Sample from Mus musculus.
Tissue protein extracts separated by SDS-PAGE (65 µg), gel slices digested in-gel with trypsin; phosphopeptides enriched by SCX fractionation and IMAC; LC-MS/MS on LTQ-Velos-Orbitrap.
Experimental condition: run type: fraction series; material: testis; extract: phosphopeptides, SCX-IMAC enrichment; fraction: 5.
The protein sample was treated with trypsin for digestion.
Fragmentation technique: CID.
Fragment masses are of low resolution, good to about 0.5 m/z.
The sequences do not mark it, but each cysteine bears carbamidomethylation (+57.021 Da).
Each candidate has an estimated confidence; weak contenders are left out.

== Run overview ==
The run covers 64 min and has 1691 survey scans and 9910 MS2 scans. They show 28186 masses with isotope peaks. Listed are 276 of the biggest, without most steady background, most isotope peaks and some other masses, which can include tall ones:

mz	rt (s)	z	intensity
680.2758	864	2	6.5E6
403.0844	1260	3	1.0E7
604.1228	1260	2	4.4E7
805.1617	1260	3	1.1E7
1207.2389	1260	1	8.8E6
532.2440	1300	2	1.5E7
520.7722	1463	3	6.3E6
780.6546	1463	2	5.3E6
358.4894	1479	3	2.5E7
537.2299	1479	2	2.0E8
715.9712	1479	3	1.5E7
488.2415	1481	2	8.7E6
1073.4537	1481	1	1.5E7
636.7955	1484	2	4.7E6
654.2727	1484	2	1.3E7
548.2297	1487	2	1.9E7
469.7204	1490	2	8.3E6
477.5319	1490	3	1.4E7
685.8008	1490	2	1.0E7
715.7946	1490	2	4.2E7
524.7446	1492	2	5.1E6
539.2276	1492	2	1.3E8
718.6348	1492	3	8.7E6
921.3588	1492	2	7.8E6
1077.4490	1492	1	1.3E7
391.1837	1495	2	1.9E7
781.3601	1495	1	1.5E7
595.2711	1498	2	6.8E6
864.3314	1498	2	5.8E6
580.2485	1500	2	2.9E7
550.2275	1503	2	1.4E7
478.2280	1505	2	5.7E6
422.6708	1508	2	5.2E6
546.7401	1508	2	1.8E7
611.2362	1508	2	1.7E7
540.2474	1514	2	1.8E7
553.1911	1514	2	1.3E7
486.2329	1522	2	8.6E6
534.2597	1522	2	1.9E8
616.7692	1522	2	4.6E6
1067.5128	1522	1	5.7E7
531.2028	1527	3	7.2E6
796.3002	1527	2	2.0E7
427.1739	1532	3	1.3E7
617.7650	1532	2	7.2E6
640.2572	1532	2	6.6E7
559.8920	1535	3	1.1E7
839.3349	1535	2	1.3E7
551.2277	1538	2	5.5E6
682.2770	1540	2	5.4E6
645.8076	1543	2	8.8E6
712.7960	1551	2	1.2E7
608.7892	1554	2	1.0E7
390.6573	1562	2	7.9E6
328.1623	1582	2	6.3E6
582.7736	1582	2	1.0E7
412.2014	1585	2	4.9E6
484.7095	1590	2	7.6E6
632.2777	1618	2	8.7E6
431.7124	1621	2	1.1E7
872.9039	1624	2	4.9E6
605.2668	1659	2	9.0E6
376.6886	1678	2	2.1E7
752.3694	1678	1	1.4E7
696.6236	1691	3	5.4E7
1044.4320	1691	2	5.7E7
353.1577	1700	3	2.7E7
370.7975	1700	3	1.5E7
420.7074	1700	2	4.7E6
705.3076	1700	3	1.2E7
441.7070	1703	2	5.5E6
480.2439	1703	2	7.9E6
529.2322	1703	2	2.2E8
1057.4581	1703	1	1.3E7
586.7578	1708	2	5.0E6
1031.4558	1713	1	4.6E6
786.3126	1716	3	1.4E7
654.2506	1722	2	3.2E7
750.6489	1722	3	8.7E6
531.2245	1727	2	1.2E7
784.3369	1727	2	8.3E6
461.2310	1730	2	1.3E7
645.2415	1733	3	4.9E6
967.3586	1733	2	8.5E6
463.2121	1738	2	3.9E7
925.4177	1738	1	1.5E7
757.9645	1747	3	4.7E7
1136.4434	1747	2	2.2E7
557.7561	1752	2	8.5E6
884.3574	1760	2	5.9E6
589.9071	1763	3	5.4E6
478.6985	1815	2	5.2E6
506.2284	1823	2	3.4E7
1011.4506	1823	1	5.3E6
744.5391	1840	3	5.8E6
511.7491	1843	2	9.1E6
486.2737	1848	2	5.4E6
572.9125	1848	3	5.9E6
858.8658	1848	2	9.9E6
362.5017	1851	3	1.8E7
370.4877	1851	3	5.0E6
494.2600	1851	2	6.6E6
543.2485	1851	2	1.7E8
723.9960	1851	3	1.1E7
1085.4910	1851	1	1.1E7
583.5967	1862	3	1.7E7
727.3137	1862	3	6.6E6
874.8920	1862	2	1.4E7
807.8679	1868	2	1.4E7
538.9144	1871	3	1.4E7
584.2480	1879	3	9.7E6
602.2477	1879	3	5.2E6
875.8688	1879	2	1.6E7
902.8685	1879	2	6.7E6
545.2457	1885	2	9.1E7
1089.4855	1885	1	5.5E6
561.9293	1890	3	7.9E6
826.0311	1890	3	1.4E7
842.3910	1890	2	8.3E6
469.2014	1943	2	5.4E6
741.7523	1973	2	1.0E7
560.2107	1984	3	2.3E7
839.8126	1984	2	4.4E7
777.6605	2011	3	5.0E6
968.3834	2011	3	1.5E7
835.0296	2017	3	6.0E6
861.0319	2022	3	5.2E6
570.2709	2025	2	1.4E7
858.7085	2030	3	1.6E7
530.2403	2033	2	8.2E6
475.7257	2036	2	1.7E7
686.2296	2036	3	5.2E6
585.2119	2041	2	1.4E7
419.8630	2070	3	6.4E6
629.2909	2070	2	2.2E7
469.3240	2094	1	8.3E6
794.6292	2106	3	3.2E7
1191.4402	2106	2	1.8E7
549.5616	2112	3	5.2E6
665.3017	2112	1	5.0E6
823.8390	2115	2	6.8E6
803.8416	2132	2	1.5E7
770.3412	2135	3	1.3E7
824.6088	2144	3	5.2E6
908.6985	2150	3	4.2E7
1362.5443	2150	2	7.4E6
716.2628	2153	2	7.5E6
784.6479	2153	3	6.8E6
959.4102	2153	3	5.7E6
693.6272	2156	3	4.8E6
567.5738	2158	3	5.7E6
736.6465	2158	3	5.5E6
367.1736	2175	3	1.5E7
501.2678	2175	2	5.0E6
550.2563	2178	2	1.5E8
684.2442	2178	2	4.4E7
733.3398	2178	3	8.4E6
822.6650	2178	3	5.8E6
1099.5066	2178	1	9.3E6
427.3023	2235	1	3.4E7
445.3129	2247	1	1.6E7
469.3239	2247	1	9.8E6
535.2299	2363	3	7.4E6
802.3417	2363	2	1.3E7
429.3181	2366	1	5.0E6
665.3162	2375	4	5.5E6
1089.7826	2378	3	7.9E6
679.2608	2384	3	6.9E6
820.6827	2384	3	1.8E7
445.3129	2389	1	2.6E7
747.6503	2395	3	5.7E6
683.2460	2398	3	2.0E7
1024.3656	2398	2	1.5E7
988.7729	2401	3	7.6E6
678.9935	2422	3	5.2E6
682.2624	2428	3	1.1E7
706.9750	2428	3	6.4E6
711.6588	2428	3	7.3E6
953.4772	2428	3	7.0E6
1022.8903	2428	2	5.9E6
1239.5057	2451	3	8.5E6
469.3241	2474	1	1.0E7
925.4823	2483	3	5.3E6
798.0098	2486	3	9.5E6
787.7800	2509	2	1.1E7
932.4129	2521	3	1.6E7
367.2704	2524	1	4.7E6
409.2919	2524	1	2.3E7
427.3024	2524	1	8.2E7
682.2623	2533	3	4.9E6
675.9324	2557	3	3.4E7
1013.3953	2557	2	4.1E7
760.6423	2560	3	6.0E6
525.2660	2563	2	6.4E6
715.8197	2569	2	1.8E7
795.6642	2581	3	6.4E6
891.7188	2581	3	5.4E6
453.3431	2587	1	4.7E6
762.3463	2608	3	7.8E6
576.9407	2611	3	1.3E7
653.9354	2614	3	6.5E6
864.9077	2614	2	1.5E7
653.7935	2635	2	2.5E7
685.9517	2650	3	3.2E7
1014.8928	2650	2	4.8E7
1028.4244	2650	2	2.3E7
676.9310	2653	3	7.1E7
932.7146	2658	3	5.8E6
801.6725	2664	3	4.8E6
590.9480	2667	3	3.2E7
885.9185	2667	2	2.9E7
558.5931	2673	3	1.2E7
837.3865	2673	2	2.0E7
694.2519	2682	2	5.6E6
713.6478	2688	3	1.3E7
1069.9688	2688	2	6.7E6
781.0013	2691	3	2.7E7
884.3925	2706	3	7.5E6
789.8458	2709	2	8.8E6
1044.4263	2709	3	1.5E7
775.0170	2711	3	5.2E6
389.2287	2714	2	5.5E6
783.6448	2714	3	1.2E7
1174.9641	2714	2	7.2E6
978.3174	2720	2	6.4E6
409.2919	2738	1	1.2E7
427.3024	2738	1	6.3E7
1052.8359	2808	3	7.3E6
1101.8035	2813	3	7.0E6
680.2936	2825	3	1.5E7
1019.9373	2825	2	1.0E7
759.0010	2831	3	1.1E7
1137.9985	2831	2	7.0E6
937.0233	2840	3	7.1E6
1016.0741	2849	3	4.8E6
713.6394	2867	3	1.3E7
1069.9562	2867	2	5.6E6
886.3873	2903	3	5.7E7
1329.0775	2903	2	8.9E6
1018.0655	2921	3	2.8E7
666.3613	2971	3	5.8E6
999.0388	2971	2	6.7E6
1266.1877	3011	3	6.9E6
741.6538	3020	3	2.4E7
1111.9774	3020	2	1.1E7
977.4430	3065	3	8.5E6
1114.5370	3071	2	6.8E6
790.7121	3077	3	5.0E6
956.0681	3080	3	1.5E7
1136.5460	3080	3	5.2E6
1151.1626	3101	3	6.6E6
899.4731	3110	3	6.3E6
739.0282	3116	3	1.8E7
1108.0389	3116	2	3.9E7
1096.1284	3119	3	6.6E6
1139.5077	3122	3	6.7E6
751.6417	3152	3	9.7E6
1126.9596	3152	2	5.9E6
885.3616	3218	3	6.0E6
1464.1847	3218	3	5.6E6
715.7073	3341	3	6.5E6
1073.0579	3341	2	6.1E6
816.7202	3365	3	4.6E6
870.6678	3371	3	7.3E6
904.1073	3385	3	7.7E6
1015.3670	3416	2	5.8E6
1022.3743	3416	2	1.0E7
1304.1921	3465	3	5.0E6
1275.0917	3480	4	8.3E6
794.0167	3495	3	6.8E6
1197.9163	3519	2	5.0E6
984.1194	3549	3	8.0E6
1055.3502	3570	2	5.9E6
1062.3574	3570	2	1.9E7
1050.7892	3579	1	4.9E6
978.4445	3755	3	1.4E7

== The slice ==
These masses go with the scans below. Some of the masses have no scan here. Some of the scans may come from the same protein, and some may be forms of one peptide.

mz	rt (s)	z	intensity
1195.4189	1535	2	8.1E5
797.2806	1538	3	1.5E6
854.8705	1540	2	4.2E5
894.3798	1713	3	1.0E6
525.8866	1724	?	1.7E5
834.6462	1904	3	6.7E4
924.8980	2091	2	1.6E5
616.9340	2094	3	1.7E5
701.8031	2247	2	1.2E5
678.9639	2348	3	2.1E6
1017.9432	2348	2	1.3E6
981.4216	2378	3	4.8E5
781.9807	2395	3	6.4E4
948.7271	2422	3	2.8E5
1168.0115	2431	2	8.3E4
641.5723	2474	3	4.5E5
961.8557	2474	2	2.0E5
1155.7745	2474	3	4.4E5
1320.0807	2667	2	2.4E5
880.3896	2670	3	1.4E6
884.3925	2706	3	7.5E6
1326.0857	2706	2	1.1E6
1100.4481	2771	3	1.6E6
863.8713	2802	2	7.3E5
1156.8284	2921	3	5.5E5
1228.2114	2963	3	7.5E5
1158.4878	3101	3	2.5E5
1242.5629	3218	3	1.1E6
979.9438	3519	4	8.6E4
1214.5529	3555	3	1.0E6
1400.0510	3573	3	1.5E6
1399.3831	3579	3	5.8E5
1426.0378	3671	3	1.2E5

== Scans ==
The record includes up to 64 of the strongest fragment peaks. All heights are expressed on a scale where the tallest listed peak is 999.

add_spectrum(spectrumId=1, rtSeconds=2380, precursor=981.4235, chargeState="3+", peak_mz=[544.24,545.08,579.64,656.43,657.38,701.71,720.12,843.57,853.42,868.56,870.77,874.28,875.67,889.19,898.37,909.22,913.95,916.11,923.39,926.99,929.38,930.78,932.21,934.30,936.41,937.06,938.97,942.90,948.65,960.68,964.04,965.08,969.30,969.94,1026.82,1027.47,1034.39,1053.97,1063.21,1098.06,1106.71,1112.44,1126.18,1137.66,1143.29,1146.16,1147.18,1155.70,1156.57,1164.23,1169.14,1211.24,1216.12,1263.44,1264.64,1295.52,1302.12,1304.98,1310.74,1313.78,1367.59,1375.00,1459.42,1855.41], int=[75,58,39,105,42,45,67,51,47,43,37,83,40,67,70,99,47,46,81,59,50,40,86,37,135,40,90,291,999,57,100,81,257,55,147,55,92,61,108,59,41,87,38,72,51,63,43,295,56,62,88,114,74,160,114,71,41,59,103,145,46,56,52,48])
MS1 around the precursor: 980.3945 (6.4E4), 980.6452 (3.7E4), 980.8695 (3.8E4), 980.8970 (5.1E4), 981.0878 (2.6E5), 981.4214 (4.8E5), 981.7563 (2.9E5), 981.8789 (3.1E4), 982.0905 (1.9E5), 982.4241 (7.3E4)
Peak assignments: none made
Peptide: none found

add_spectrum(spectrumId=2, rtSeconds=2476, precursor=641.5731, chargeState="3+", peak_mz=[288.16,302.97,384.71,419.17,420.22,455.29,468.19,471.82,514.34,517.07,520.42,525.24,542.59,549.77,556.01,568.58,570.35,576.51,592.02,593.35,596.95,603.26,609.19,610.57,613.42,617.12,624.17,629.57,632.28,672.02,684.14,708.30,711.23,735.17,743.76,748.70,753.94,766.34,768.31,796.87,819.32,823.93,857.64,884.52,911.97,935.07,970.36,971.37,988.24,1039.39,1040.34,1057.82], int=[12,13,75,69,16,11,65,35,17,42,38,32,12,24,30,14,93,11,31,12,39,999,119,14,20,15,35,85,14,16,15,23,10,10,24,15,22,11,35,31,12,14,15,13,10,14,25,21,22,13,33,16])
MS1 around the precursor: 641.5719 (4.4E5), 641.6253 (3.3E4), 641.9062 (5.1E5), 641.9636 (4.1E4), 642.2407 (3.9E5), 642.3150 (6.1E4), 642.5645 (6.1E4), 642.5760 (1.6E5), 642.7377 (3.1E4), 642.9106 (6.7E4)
Peak assignments: 556.01 y4+, 768.31 y6+, 384.71 y6++, 468.19 y7++, 708.30 y11++, 743.76 y12++, 988.24 b8+, 970.36 b8-H2O+, 609.19 precursor-H3PO4+++
Peptide: EFCADHDIS(+79.97)PDTS(+79.97)LR
Probability: 0.85
Alternatives: EFCADHDIS(+79.97)PDT(+79.97)SLR [0.15]
The site of the modification is ambiguous.

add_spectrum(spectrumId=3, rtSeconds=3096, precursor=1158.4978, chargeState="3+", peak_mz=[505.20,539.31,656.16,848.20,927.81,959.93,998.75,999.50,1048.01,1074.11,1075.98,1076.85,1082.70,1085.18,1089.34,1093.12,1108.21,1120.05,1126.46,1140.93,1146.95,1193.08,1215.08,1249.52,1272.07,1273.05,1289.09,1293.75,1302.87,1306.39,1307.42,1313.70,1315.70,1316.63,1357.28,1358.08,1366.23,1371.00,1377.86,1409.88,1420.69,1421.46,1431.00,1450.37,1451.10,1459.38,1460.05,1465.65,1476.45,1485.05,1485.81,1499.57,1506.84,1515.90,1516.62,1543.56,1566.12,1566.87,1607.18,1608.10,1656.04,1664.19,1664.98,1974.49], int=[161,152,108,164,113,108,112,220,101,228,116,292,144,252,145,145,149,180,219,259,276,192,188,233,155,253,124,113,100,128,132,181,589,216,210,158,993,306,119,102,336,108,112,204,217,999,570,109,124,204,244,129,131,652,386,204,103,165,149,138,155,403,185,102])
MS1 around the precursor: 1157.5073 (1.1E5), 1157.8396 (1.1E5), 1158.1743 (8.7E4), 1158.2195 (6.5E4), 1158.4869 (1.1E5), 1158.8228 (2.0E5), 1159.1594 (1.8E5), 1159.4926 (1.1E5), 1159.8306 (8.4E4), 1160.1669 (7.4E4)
Peak assignments: 505.20 y4+, 848.20 y7+, 1089.34 y9+, 1085.18 y19++, 1272.07 y22++, 1315.70 y23++, 1366.23 y24++, 1459.38 y25++, 1515.90 y26++, 1566.12 y27++, 1499.57 b13+, 1093.12 b19++, 1193.08 b21++, 1249.52 b22++, 1313.70 b23++, 1371.00 b24++, 1420.69 b25++, 1485.05 b26++, 1607.18 b28++, 1664.19 b29++, 1075.98 y19-H2O++, 1357.28 y24-H2O++, 1506.84 y26-H2O++, 539.31 b5-H2O+
Peptide: DNLTLWTSDMQGDGEEQNKEALQDVEDENQ with a sodium ion in place of a proton (+21.982 Da); the site is not settled
Probability: 0.90

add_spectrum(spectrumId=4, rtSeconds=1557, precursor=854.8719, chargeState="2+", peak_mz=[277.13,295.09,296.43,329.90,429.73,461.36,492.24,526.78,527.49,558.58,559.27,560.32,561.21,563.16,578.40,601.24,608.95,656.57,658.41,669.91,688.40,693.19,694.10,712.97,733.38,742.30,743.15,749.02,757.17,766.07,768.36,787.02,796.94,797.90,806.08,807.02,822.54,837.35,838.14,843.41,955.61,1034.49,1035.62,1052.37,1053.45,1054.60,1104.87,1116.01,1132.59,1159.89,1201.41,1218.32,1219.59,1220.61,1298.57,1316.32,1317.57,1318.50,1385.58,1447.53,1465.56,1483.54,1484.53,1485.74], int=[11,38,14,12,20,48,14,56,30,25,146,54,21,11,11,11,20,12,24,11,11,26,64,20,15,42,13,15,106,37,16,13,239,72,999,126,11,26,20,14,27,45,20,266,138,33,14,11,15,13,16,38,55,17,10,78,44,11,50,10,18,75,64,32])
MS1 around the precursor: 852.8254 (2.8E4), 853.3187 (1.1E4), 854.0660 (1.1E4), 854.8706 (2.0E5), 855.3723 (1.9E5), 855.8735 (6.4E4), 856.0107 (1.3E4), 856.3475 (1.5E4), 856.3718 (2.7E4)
Peak assignments: none made
Peptide: unidentified

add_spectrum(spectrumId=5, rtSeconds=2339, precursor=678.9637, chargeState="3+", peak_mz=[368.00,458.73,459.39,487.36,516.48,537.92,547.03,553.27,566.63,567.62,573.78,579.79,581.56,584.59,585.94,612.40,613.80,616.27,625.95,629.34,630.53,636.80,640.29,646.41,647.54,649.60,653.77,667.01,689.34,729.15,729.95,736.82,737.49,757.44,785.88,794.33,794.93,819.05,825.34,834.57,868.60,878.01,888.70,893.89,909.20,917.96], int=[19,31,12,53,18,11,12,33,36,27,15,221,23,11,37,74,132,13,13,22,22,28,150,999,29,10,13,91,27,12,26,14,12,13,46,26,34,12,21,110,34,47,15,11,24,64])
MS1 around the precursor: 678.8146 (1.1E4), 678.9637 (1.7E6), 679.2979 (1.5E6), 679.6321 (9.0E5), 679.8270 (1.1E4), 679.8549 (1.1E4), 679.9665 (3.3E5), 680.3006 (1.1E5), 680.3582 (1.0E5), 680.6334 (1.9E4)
Peak assignments: 487.36 y5+, 458.73 y9++, 834.57 y16++, 917.96 y17++, 636.80 y13-H3PO4++, 579.79 y17-H3PO4+++, 646.41 precursor-H3PO4+++
Peptide: SLS(+79.97)PLSGT(+79.97)TDTKAESPAGR
Probability: 0.45
Alternatives: SLS(+79.97)PLS(+79.97)GTTDTKAESPAGR [0.20]; SLS(+79.97)PLSGTT(+79.97)DTKAESPAGR [0.10]; S(+79.97)LSPLSGT(+79.97)TDTKAESPAGR [0.05]
The site of the modification is ambiguous.

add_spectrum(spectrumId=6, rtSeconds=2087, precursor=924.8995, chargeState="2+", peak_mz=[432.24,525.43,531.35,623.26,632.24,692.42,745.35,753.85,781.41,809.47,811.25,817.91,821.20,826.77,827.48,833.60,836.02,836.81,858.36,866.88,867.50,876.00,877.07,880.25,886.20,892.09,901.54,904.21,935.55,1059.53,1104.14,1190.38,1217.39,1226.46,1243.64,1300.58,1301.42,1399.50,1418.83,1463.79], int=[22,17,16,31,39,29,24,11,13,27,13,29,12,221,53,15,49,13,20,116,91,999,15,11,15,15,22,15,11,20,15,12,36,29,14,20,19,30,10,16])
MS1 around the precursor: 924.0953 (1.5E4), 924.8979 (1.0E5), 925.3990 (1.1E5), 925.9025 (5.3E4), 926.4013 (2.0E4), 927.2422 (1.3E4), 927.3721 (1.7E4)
Peak assignments: 432.24 y3+, 632.24 y5+, 745.35 y6+, 1226.46 y10+, 623.26 b5+, 1217.39 b10+, 1243.64 y11-H3PO4+, 692.42 b6-H3PO4+, 821.20 b7-H3PO4+, 1399.50 b12-H2O+, 876.00 precursor-H3PO4++
Peptide: LRS(+79.97)ADS(+79.97)ENALTVQER
Probability: 0.99

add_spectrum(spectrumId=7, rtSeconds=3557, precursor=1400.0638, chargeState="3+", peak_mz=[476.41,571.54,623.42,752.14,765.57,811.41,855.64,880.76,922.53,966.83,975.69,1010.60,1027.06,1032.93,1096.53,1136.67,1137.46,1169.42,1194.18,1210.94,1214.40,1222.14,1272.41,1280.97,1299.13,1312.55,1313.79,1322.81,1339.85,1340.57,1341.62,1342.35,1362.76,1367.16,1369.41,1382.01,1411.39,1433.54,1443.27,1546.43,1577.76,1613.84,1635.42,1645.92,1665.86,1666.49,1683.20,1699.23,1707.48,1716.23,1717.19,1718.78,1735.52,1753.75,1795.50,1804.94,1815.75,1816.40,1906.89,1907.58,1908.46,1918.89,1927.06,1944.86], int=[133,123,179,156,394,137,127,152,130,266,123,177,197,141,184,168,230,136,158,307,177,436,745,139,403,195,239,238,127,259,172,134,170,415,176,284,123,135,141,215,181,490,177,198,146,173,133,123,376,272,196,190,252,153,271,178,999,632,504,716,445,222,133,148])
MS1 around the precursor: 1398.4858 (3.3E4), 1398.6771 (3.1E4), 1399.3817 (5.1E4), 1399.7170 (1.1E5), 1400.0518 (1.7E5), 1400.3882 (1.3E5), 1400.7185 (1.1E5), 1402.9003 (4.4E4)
Peak assignments: 571.54 y5+, 765.57 y7+, 1340.57 y12+, 1906.89 y17+, 1222.14 y22++, 1443.27 y26++, 1613.84 y29++, 1718.78 y31++, 1815.75 y33++, 1210.94 y33+++, 1907.58 y35++, 1272.41 y35+++, 1312.55 b12+, 1753.75 b16+, 1194.18 b22++, 1322.81 b24++, 1665.86 b30++, 1918.89 b35++, 1214.40 b12-H3PO4+, 1032.93 b20-H3PO4++, 1096.53 b21-H3PO4++, 1136.67 b21-H2O++, 1313.79 b24-H2O++, 1707.48 b31-H2O++, 1169.42 a11+, 975.69 b18++ or b19-H3PO4++, 1716.23 b31++ or b32-H3PO4++, 1367.16 precursor-H3PO4+++, 1341.62 y12+ iso1
Peptide: SQS(+79.97)PSPPPLPEDLEKAPVVLQPEQIVSEEETPPPLLTK with an M+2 precursor
Probability: 0.55
Alternatives: S(+79.97)QSPSPPPLPEDLEKAPVVLQPEQIVSEEETPPPLLTK with an M+2 precursor [0.25]; SQSPS(+79.97)PPPLPEDLEKAPVVLQPEQIVSEEETPPPLLTK with an M+2 precursor [0.10]
The site of the modification is ambiguous.

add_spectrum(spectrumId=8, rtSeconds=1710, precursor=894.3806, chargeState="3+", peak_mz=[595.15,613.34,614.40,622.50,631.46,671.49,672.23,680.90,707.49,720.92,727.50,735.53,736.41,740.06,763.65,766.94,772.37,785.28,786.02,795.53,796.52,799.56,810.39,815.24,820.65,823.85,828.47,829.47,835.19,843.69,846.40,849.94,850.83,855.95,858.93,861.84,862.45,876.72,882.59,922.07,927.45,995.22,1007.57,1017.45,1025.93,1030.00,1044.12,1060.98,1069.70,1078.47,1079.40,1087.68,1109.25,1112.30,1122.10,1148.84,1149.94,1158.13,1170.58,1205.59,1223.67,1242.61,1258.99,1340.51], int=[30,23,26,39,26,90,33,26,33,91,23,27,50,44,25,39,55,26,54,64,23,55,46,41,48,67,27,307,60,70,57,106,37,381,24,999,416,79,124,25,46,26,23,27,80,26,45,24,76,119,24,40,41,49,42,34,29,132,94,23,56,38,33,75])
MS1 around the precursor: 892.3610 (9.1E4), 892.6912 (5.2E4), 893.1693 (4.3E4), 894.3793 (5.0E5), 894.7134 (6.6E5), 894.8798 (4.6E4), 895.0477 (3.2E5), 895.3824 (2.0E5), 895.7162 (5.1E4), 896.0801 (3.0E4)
Peak assignments: 595.15 y5+, 810.39 y7+, 1340.51 y12+, 1158.13 y20++, 736.41 b13-H3PO4++, 1078.47 b19-H3PO4++, 1170.58 b21-H3PO4++, 671.49 b11++ or y13-H3PO4++, 861.84 precursor-H3PO4+++
Peptide: AQS(+79.97)PS(+79.97)PKRETVVESQSSQS(+79.97)PSPK
Probability: 0.45
Alternatives: AQS(+79.97)PS(+79.97)PKRETVVESQSSQSPS(+79.97)PK [0.40]
The site of the modification is ambiguous.

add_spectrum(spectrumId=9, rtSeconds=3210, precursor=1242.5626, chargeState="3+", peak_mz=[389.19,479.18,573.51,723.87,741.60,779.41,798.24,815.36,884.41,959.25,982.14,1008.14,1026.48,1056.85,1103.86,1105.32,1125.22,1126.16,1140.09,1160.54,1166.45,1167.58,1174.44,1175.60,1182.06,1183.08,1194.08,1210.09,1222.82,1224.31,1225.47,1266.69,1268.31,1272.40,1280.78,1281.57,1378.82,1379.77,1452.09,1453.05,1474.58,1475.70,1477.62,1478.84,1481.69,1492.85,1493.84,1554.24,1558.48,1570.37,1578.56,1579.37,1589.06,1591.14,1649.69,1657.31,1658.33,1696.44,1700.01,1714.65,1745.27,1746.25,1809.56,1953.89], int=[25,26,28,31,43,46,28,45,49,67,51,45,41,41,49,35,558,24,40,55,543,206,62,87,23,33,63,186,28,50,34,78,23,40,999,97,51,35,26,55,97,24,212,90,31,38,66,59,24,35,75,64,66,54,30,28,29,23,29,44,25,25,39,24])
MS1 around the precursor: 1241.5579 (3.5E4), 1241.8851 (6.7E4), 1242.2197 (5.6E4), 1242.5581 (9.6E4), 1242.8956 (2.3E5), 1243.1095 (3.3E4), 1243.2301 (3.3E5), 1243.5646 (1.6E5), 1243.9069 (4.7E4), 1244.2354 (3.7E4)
Peak assignments: 779.41 y6+, 1481.69 y12+, 1578.56 y13+, 959.25 y16++, 1125.22 y19++, 1174.44 y20++, 1280.78 y22++, 1166.45 b11+, 1477.62 b14+, 1474.58 b27++, 1183.08 y21-H3PO4++, 479.18 b5-H2O+, 1175.60 y31-NH3+++ or y31-H2O+++, 1210.09 precursor-H3PO4+++, 1167.58 b11+ iso1, 1579.37 y13+ iso1
Peptide: LAALKDEPQTVPDVPSFGDS(+79.97)PPLS(+79.97)PIDMDTQER
Probability: 0.70
Alternatives: LAALKDEPQTVPDVPS(+79.97)FGDSPPLS(+79.97)PIDMDTQER [0.10]; LAALKDEPQTVPDVPSFGDS(+79.97)PPLSPIDMDT(+79.97)QER [0.05]
The site of the modification is ambiguous.

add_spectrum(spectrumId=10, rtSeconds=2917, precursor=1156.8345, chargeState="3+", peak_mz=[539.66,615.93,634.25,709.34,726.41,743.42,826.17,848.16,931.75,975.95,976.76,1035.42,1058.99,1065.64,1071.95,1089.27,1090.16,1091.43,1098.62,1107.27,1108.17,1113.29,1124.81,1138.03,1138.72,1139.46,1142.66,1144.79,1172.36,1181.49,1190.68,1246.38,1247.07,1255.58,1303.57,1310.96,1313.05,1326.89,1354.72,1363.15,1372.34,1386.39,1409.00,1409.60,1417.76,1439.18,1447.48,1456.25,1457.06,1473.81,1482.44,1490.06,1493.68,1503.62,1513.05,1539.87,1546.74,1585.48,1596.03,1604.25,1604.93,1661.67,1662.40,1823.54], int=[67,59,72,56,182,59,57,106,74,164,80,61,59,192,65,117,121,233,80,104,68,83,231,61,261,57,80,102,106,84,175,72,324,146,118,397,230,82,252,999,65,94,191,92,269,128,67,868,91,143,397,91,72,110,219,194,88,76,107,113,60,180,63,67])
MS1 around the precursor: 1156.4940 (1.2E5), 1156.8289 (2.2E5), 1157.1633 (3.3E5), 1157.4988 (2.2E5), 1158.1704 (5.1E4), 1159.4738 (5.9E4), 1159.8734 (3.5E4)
Peak assignments: 634.25 y5+, 848.16 y7+, 1089.27 y9+, 709.34 y12++, 1138.72 y20++, 1313.05 y23++, 1363.15 y24++, 1456.25 y25++, 1513.05 y26++, 743.42 b6+, 1493.68 b13+, 1090.16 b19++, 1190.68 b21++, 1247.07 b22++, 1310.96 b23++, 1482.44 b26++, 1539.87 b27++, 1661.67 b29++, 615.93 y5-H2O+, 1447.48 y25-H2O++, 826.17 b7-H2O+, 1181.49 b21-H2O++, 1409.00 b25-H2O++, 1417.76 b25++ or y12+, 1596.03 b28-NH3++ or b28-H2O++
Peptide: DNLTLWTSDM(+15.99)QGDGEEQN(+0.98)KEALQDVEDENQ
Probability: 0.40
Alternatives: DNLTLWTSDM(+15.99)QGDGEEQ(+0.98)NKEALQDVEDENQ [0.35]; DNLTLWTSDM(+15.99)QGDGEEQNKEALQDVEDENQ with an M+1 precursor [0.05]

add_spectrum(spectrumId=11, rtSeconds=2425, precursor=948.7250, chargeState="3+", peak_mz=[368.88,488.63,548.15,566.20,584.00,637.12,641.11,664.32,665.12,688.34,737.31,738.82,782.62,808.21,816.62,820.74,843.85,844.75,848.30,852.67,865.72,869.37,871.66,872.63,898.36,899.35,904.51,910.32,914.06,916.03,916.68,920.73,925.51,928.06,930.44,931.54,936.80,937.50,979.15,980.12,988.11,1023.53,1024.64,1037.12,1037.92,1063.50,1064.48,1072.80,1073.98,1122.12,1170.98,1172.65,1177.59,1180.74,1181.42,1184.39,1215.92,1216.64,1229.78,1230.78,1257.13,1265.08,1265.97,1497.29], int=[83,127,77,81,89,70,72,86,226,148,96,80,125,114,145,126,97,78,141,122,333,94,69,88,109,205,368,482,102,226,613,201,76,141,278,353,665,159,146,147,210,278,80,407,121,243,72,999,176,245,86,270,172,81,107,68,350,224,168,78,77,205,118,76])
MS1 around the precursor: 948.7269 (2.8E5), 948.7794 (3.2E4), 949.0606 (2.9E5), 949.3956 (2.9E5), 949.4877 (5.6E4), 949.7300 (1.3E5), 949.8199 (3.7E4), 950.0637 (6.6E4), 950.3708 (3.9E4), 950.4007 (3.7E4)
Peak assignments: 688.34 y6+, 848.30 y7+, 1063.50 y9+, 865.72 y15++, 1037.12 y18++, 1072.80 y19++, 1122.12 y20++, 1172.65 y21++, 1229.78 y22++, 1265.08 y23++, 843.85 y23+++, 816.62 y15-H3PO4++, 988.11 y18-H3PO4++, 1023.53 y19-H3PO4++, 1180.74 y22-H3PO4++, 1215.92 y23-H3PO4++, 869.37 b9-H2O+, 1184.39 b12-H2O+, 665.12 b14-H3PO4++, 916.03 precursor-H3PO4+++, 1064.48 y9+ iso1
Peptide: ESVANTVADVESS(+79.97)GS(+79.97)TSSKCPVTSER
Probability: 0.15
Alternatives: ESVANTVADVESS(+79.97)GSTS(+79.97)SKCPVTSER [0.15]; ESVANTVADVES(+79.97)SGS(+79.97)TSSKCPVTSER [0.10]; ESVANTVADVESSGS(+79.97)TS(+79.97)SKCPVTSER [0.10]
The site of the modification is ambiguous.

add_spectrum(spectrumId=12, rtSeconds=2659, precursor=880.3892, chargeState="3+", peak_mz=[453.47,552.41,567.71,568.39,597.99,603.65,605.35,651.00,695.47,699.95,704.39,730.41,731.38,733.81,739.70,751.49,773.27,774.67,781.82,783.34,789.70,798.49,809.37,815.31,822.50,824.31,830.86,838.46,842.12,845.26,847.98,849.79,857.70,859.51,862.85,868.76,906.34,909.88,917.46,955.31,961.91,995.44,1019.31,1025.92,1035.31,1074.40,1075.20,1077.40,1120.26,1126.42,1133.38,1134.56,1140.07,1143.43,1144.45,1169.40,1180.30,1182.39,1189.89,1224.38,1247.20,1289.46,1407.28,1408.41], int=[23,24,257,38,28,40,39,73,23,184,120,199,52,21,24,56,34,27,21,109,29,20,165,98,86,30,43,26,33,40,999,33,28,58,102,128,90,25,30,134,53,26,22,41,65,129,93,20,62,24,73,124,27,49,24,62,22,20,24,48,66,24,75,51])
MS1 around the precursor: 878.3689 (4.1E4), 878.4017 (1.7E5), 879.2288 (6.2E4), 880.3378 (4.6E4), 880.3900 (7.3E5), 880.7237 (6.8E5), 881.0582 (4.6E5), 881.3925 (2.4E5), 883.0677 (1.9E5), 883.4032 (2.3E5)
Peak assignments: 730.41 y6+, 1134.56 y10+, 567.71 y10++, 699.95 y12++, 783.34 y13++, 822.50 y21+++, 859.51 b8+, 1074.40 b10+, 1247.20 b22++, 651.00 y12-H3PO4++, 798.49 y14-H3PO4++, 1120.26 y20-H3PO4++, 704.39 b13-H3PO4++, 849.79 b16-H3PO4++, 906.34 b17-H3PO4++ or y16-H3PO4++, 847.98 precursor-H3PO4+++, 1075.20 b10+ iso1
Peptide: SSQGLEEKSQS(+79.97)PS(+79.97)PPPLPEDLEK
Probability: 0.95

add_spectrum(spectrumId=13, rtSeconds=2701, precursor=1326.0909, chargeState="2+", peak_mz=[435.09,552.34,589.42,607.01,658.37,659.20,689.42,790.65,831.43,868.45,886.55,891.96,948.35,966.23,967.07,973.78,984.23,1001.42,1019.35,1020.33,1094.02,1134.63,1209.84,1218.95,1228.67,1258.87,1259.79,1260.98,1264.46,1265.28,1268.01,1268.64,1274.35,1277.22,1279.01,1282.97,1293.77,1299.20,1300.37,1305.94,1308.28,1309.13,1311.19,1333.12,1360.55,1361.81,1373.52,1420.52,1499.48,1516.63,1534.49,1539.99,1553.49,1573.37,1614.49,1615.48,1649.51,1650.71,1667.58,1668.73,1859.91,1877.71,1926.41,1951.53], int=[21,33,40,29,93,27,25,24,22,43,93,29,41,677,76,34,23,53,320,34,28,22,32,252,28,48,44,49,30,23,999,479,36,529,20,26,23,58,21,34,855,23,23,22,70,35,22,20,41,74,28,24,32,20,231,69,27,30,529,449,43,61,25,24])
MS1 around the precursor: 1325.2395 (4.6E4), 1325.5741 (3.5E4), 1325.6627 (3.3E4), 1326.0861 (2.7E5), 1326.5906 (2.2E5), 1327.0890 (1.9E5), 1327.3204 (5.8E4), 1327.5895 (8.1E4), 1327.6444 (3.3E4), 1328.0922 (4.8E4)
Peak assignments: 689.42 y6+, 1019.35 y10+, 1667.58 y16+, 1877.71 y18+, 607.01 b5+, 984.23 b8+, 1001.42 y10-H2O+, 1553.49 y15-NH3+, 1649.51 y16-H2O+, 1650.71 y16-NH3+, 1859.91 y18-H2O+, 435.09 b3-H2O+, 886.55 b8-H3PO4+, 966.23 b8-H2O+, 1274.35 b11-NH3+, 1499.48 b13-H2O+, 1534.49 b14-H3PO4+, 1614.49 b14-H2O+, 1277.22 precursor-H3PO4++, 1020.33 y10+ iso1, 1668.73 y16+ iso1
Peptide: ERS(+79.97)PGS(+79.97)PLPPLPEDGEGSEVINSK
Probability: 0.90

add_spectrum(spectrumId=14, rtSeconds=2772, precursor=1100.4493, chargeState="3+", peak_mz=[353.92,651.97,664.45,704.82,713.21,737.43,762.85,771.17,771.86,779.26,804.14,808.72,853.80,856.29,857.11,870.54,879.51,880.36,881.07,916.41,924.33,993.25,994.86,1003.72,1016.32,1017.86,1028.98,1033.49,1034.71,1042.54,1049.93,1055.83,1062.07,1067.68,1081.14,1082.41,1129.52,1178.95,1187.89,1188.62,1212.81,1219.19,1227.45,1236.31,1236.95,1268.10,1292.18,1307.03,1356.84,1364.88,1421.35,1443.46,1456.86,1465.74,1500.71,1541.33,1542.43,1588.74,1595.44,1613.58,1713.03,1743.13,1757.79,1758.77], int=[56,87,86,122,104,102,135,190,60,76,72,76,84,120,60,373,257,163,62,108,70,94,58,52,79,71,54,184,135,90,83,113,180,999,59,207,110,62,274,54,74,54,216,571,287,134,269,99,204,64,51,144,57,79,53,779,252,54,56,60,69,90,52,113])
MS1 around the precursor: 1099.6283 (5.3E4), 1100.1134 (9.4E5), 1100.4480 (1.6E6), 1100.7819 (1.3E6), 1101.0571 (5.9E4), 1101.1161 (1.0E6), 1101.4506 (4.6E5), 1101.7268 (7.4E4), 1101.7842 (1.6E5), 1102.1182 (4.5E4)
Peak assignments: 1541.33 y12+, 771.17 y12++, 856.29 y14++, 1187.89 y20++, 1236.31 y21++, 1364.88 y23++, 1421.35 y24++, 924.33 b9+, 1757.79 b17+, 879.51 b17++, 1042.54 b20++, 1443.46 y12-H3PO4+, 1613.58 y14-H3PO4+, 1178.95 y20-H2O++, 1292.18 y22-H2O++, 870.54 b17-H2O++, 1033.49 b20-H2O++, 1227.45 y21-H2O++ or b12-H2O+, 1067.68 precursor-H3PO4+++, 1542.43 y12+ iso1
Peptide: LASNALQEPSSFRADGIPNDS(+79.97)S(+79.97)DSEMEDR with an M+1 precursor
Probability: 0.30
Alternatives: LASNALQEPSSFRADGIPNDS(+79.97)SDS(+79.97)EMEDR with an M+1 precursor [0.25]; LASNALQEPSSFRADGIPNDSS(+79.97)DS(+79.97)EMEDR with an M+1 precursor [0.25]
The site of the modification is ambiguous.

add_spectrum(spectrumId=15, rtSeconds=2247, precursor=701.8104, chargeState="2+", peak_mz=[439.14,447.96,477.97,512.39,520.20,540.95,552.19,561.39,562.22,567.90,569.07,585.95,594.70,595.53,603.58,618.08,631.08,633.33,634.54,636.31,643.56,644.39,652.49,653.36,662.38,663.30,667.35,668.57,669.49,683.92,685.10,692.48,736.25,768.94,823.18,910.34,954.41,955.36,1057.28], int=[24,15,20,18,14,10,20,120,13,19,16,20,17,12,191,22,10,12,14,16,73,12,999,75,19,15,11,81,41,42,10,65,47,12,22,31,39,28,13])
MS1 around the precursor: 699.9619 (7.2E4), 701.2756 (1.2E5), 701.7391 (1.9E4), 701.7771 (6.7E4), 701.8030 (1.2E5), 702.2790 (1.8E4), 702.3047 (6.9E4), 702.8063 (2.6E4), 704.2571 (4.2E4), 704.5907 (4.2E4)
Peak assignments: 439.14 y3+, 910.34 y8+, 652.49 precursor-H3PO4++
Peptide: NSGSFSSPSIS(+79.97)PR
Probability: 0.85

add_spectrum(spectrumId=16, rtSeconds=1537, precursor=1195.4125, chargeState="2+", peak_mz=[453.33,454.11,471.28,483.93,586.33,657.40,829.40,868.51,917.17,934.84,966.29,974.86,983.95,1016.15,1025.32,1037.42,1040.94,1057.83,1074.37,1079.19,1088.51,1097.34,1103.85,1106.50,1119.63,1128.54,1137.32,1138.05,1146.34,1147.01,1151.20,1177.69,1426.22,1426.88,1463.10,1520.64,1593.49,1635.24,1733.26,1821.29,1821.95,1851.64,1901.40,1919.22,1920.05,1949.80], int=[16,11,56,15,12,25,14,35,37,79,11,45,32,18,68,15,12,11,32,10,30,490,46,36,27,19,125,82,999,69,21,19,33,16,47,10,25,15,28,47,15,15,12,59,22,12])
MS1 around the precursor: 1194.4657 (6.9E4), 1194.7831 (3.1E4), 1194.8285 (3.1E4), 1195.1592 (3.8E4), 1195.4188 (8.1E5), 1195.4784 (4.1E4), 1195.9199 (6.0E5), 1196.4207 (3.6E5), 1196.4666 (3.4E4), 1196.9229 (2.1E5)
Peak assignments: 471.28 y4+, 657.40 y6+, 829.40 y8+, 966.29 y9+, 1593.49 y14+, 983.95 y17++, 1074.37 y18++, 1733.26 b14+, 917.17 y16-H2O++, 934.84 y17-H3PO4++, 974.86 y17-H2O++, 1025.32 y18-H3PO4++, 1821.29 b16-H3PO4+, 1146.34 precursor-H3PO4++
Peptide: IET(+79.97)DEES(+79.97)CDNAHGDADQPAR
Probability: 0.99

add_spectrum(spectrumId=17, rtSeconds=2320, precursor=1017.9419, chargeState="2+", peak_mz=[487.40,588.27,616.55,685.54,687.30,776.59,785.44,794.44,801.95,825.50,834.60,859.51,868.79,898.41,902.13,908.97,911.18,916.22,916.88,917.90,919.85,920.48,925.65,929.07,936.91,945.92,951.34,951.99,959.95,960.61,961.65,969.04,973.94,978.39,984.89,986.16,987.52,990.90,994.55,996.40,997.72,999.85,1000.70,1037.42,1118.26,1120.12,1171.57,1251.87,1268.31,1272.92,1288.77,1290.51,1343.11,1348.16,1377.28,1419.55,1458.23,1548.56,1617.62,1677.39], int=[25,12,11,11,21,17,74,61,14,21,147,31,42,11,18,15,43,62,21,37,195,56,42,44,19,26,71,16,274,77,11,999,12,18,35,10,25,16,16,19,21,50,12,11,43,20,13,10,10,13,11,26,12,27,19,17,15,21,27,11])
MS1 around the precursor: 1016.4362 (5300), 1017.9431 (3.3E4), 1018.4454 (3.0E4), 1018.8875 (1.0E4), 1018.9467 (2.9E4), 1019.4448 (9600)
Peak assignments: 487.40 y5+, 687.30 y7+, 834.60 y16++, 917.90 y17++, 1548.56 b14+, 898.41 y9-H3PO4+, 785.44 y16-H3PO4++, 825.50 y16-H2O++, 925.65 y18-H3PO4++, 1617.62 b15-H2O+, 969.04 precursor-H3PO4++
Peptide: SLS(+79.97)PLSGTTDT(+79.97)KAESPAGR
Probability: 0.45
Alternatives: SLS(+79.97)PLS(+79.97)GTTDTKAESPAGR [0.25]; SLS(+79.97)PLSGTT(+79.97)DTKAESPAGR [0.15]; SLS(+79.97)PLSGT(+79.97)TDTKAESPAGR [0.10]
The site of the modification is ambiguous.

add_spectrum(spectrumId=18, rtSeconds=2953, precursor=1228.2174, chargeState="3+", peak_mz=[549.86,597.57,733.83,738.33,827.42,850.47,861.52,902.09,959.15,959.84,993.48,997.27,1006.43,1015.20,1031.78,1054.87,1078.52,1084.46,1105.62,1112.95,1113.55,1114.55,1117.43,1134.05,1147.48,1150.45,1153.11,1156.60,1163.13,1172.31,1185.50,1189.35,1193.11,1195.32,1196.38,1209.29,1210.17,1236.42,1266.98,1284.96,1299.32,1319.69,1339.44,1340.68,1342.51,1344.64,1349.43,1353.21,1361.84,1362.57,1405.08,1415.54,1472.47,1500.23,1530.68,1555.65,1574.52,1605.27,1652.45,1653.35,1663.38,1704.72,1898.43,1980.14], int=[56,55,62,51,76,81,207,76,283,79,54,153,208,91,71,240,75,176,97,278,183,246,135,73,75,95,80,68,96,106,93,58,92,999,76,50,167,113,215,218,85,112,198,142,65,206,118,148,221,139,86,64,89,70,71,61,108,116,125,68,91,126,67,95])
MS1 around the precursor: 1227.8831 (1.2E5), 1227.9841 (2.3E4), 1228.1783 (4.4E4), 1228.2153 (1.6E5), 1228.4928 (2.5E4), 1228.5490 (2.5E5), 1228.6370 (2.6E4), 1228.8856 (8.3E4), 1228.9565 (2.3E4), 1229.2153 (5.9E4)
Peak assignments: 1113.55 y9+, 1339.44 y11+, 1652.45 y14+, 1105.62 y19++, 1134.05 y20++, 1361.84 y24++, 1663.38 y29++, 959.15 b8+, 1185.50 b10+, 1415.54 b12+, 1472.47 b13+, 1172.31 b21++, 1284.96 b23++, 997.27 y17-H2O++, 1189.35 y21-H2O++, 738.33 b14-H3PO4++, 902.09 b17-H3PO4++, 1236.42 b23-H3PO4++, 1006.43 y17++ or b18-H2O++, 1015.20 b18++ or b19-H3PO4++, 1054.87 y18++ or b19-H2O++, 1195.32 precursor-H3PO4+++, 1653.35 y14+ iso1
Peptide: SRIPS(+79.97)PLQPETEGTPDDEPSEPEPSPSTLIY(+79.97)R with an M+1 precursor
Probability: 0.30
Alternatives: SRIPS(+79.97)PLQPETEGTPDDEPSEPEPS(+79.97)PSTLIYR with an M+1 precursor [0.25]; SRIPS(+79.97)PLQPETEGTPDDEPSEPEPSPS(+79.97)TLIYR with an M+1 precursor [0.10]; SRIPS(+79.97)PLQPETEGTPDDEPSEPEPSPST(+79.97)LIYR with an M+1 precursor [0.05]
The site of the modification is ambiguous.

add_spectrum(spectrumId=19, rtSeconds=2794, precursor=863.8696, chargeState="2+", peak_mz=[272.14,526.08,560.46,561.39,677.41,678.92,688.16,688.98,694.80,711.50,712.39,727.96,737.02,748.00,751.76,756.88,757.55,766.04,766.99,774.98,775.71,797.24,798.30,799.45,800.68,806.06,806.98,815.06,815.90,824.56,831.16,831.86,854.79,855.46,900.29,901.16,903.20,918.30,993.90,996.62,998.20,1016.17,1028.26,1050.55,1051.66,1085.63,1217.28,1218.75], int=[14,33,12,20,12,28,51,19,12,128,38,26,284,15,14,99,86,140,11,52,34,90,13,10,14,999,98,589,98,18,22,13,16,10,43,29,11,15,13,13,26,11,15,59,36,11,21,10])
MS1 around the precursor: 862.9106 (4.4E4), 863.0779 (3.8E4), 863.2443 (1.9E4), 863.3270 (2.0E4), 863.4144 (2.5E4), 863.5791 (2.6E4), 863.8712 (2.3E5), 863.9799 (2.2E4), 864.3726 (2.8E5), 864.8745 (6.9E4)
Peak assignments: 711.50 y5+, 1050.55 y8+, 526.08 y8++, 737.02 y12++, 918.30 b9-H3PO4+, 998.20 b9-H2O+, 815.06 precursor-H3PO4++, 712.39 y5+ iso1, 1051.66 y8+ iso1
Peptide: SS(+79.97)PASS(+79.97)PELPWRPR
Probability: 0.75
Alternatives: S(+79.97)SPASS(+79.97)PELPWRPR [0.20]
The site of the modification is ambiguous.

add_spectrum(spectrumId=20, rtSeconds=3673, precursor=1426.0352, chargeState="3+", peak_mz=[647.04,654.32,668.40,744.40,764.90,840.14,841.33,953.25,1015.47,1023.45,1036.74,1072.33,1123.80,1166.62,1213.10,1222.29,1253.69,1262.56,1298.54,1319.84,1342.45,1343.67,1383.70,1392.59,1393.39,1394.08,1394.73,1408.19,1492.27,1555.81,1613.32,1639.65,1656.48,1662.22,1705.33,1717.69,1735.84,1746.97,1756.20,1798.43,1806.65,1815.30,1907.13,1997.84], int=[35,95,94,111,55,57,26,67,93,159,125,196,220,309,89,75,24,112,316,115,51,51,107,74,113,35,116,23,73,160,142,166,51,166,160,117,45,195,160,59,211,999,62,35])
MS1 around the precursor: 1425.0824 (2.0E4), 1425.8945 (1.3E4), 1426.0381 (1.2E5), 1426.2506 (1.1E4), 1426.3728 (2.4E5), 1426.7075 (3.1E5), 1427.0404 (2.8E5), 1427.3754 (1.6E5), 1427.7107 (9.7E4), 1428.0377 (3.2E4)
Peak assignments: 668.40 y6+, 1253.69 y11+, 1907.13 y17+, 1222.29 y22++, 1613.32 y29++, 1815.30 y33++, 647.04 b5+, 744.40 b6+, 1392.59 b12+, 1015.47 b18++, 1298.54 b23++, 1213.10 y22-H2O++, 1555.81 y28-H2O++, 1806.65 y33-H2O++, 840.14 b8-H3PO4+, 953.25 b9-H3PO4+, 1735.84 b16-H3PO4+, 1023.45 a9+, 1756.20 b31++ or b32-H3PO4++, 1393.39 precursor-H3PO4+++
Peptide: SQS(+79.97)PS(+79.97)PPPLPEDLEKAPVVLQPEQIVSEEETPPPLLTK
Probability: 0.50
Alternatives: S(+79.97)QS(+79.97)PSPPPLPEDLEKAPVVLQPEQIVSEEETPPPLLTK [0.30]; S(+79.97)QSPS(+79.97)PPPLPEDLEKAPVVLQPEQIVSEEETPPPLLTK [0.10]
The site of the modification is ambiguous.

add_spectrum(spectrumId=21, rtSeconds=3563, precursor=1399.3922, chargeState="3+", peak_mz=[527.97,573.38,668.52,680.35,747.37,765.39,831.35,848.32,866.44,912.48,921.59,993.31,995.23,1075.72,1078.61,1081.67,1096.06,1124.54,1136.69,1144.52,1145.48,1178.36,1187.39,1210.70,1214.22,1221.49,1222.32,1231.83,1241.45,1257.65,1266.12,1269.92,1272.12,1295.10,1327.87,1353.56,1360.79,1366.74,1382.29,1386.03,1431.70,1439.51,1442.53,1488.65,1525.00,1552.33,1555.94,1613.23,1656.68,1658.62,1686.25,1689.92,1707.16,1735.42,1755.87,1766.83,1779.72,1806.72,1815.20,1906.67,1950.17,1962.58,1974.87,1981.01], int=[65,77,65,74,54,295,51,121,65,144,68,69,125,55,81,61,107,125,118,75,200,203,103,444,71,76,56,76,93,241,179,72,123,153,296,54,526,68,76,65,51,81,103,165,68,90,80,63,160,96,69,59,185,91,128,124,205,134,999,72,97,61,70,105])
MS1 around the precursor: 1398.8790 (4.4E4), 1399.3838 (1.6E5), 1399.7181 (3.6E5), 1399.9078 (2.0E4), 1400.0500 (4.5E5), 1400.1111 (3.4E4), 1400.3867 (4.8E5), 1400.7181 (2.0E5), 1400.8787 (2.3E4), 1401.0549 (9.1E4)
Peak assignments: 668.52 y6+, 765.39 y7+, 866.44 y8+, 1124.54 y10+, 1439.51 y13+, 1257.65 y23++, 1386.03 y25++, 1442.53 y26++, 1613.23 y29++, 1766.83 y32++, 1178.36 y32+++, 1815.20 y33++, 1210.70 y33+++, 1272.12 y35+++, 1327.87 y36+++, 1081.67 b20++, 1974.87 b36++, 747.37 y7-H2O+, 848.32 y8-H2O+, 1555.94 y28-H2O++, 1136.69 b21-H2O++, 1552.33 b29-H3PO4++, 1656.68 b30-H2O++, 1707.16 b31-H2O++, 1755.87 b32-H2O++, 1145.48 b21++ or b22-H3PO4++
Peptide: SQS(+79.97)PSPPPLPEDLEKAPVVLQPEQIVSEEETPPPLLTK
Probability: 0.45
Alternatives: S(+79.97)QSPSPPPLPEDLEKAPVVLQPEQIVSEEETPPPLLTK [0.25]; SQSPS(+79.97)PPPLPEDLEKAPVVLQPEQIVSEEETPPPLLTK [0.20]
The site of the modification is ambiguous.

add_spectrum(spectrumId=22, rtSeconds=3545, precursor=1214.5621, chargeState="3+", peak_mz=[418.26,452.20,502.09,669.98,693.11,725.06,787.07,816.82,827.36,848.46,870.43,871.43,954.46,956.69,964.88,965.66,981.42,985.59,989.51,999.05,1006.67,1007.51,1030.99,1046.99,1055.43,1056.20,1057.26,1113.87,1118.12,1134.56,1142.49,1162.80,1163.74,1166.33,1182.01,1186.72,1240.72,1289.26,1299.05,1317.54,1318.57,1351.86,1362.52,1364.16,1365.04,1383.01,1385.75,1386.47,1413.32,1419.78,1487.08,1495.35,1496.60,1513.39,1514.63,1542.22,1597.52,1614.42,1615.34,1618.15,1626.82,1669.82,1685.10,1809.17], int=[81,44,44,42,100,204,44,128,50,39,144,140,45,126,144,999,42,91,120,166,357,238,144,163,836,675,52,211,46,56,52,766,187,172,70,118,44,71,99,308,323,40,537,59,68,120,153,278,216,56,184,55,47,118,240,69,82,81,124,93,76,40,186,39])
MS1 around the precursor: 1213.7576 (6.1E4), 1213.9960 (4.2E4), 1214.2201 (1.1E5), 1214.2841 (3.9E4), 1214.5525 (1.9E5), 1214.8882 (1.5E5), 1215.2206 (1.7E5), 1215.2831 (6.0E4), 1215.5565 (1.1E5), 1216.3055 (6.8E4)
Peak assignments: none made
Peptide: unassigned

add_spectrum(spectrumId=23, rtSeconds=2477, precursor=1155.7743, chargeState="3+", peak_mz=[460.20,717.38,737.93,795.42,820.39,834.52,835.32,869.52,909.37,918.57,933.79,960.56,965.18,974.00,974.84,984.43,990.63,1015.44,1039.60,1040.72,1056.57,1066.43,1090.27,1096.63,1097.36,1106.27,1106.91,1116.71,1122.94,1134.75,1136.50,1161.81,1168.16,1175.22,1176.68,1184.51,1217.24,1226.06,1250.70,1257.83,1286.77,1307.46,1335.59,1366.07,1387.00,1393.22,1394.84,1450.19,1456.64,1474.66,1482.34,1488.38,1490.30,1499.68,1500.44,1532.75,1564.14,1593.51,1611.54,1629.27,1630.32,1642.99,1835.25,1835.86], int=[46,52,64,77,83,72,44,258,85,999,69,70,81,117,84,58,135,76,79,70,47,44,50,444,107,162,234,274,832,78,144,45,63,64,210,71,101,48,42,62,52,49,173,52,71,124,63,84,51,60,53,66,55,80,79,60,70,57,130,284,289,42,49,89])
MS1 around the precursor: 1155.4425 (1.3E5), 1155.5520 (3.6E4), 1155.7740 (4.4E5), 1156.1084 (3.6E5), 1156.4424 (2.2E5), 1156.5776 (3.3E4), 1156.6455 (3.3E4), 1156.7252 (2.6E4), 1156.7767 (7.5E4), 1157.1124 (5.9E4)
Peak assignments: 717.38 y6+, 960.56 y9+, 1456.64 y13+, 1835.86 y16+, 918.57 y16++, 1335.59 y23++, 1393.22 y24++, 795.42 b7+, 1015.44 b9+, 909.37 y16-H2O++, 933.79 y17-H3PO4++, 974.00 y17-H2O++, 990.63 y18-H3PO4++, 1136.50 y20-H2O++, 1176.68 y21-H3PO4++, 1286.77 y23-H3PO4++, 1394.84 y25-H3PO4++, 1611.54 b14-H2O+, 869.52 y16-H3PO4++ or y15++, 1096.63 y20-H3PO4++ or y19++, 1122.94 precursor-H3PO4+++
Peptide: ASYQETDGYCPDLEPS(+79.97)DS(+79.97)EAEGEGSKETPR with an M+1 precursor
Probability: 0.40
Alternatives: ASYQETDGYCPDLEPS(+79.97)DSEAEGEGSKET(+79.97)PR with an M+1 precursor [0.25]; ASYQETDGYCPDLEPSDS(+79.97)EAEGEGSKET(+79.97)PR with an M+1 precursor [0.10]; ASYQETDGYCPDLEPS(+79.97)DSEAEGEGS(+79.97)KETPR with an M+1 precursor [0.10]
The site of the modification is ambiguous.

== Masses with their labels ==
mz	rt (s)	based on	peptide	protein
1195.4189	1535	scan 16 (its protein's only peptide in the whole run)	IET(+79.97)DEES(+79.97)CDNAHGDADQPAR	Rsf1 (rests on one peptide)
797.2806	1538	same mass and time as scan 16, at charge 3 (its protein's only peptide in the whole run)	IET(+79.97)DEES(+79.97)CDNAHGDADQPAR	Rsf1 (rests on one peptide)
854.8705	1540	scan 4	unknown	-
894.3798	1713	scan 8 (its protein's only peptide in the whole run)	AQS(+79.97)PS(+79.97)PKRETVVESQSSQS(+79.97)PSPK (site uncertain)	Scaf11 (rests on one peptide)
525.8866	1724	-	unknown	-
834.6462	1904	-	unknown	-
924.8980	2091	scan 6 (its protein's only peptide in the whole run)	LRS(+79.97)ADS(+79.97)ENALTVQER	Map3k3 (rests on one peptide)
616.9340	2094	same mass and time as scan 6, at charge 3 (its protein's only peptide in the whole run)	LRS(+79.97)ADS(+79.97)ENALTVQER	Map3k3 (rests on one peptide)
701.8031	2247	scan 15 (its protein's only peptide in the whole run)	NSGSFSSPSIS(+79.97)PR	Mtus1 (rests on one peptide)
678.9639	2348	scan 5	SLS(+79.97)PLSGT(+79.97)TDTKAESPAGR (site uncertain)	Acin1
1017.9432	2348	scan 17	SLS(+79.97)PLSGTTDT(+79.97)KAESPAGR (site uncertain)	Acin1
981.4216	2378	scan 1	unknown	-
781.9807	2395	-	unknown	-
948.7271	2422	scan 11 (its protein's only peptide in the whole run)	ESVANTVADVESS(+79.97)GS(+79.97)TSSKCPVTSER (only a guess)	Ahctf1, if the peptide is right (rests on one peptide)
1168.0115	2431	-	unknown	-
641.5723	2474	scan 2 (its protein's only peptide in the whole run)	EFCADHDIS(+79.97)PDTS(+79.97)LR (site uncertain)	Scaf11 (rests on one peptide)
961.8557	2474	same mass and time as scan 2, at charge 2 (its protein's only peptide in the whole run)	EFCADHDIS(+79.97)PDTS(+79.97)LR (site uncertain)	Scaf11 (rests on one peptide)
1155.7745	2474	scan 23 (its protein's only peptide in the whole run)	ASYQETDGYCPDLEPS(+79.97)DS(+79.97)EAEGEGSKETPR with an M+1 precursor (site uncertain)	Jade3 (rests on one peptide)
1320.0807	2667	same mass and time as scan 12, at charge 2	SSQGLEEKSQS(+79.97)PS(+79.97)PPPLPEDLEK	a variant or close relative of Acin1
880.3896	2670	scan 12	SSQGLEEKSQS(+79.97)PS(+79.97)PPPLPEDLEK	a variant or close relative of Acin1
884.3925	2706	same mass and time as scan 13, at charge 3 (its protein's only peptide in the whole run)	ERS(+79.97)PGS(+79.97)PLPPLPEDGEGSEVINSK	Lin37 (rests on one peptide)
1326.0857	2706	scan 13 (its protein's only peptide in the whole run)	ERS(+79.97)PGS(+79.97)PLPPLPEDGEGSEVINSK	Lin37 (rests on one peptide)
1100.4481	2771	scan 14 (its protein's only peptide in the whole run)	LASNALQEPSSFRADGIPNDS(+79.97)S(+79.97)DSEMEDR with an M+1 precursor (site uncertain)	Ythdc2 (rests on one peptide)
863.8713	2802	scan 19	SS(+79.97)PASS(+79.97)PELPWRPR (site uncertain)	Fam53c
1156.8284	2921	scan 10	DNLTLWTSDM(+15.99)QGDGEEQN(+0.98)KEALQDVEDENQ (only a guess)	Ywhae, if the peptide is right
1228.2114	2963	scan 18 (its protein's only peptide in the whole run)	SRIPS(+79.97)PLQPETEGTPDDEPSEPEPSPSTLIY(+79.97)R with an M+1 precursor (only a guess)	Lin37, if the peptide is right (rests on one peptide)
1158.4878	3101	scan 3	DNLTLWTSDMQGDGEEQNKEALQDVEDENQ, carrying a sodium ion in place of a proton (+21.982 Da) at an undetermined site	Ywhae
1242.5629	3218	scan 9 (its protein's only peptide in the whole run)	LAALKDEPQTVPDVPSFGDS(+79.97)PPLS(+79.97)PIDMDTQER (site uncertain)	Jund (rests on one peptide)
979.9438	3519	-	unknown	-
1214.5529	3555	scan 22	unknown	-
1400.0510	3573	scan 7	SQS(+79.97)PSPPPLPEDLEKAPVVLQPEQIVSEEETPPPLLTK with an M+2 precursor (site uncertain)	Acin1
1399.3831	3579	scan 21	SQS(+79.97)PSPPPLPEDLEKAPVVLQPEQIVSEEETPPPLLTK (site uncertain)	Acin1
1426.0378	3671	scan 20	SQS(+79.97)PS(+79.97)PPPLPEDLEKAPVVLQPEQIVSEEETPPPLLTK (site uncertain)	Acin1

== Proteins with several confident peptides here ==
- Scans 2 and 8: 2 peptides of MKIAA3013 protein (Scaf11, Q6ZPE9). These scans cover residues 517-531 and 866-888 of its 1461 residues.
- Scans 5, 7, 12, 17, 20 and 21: 3 peptides of Apoptotic chromatin condensation inducer in the nucleus (Acin1, Q9JIX8) or of its close relatives.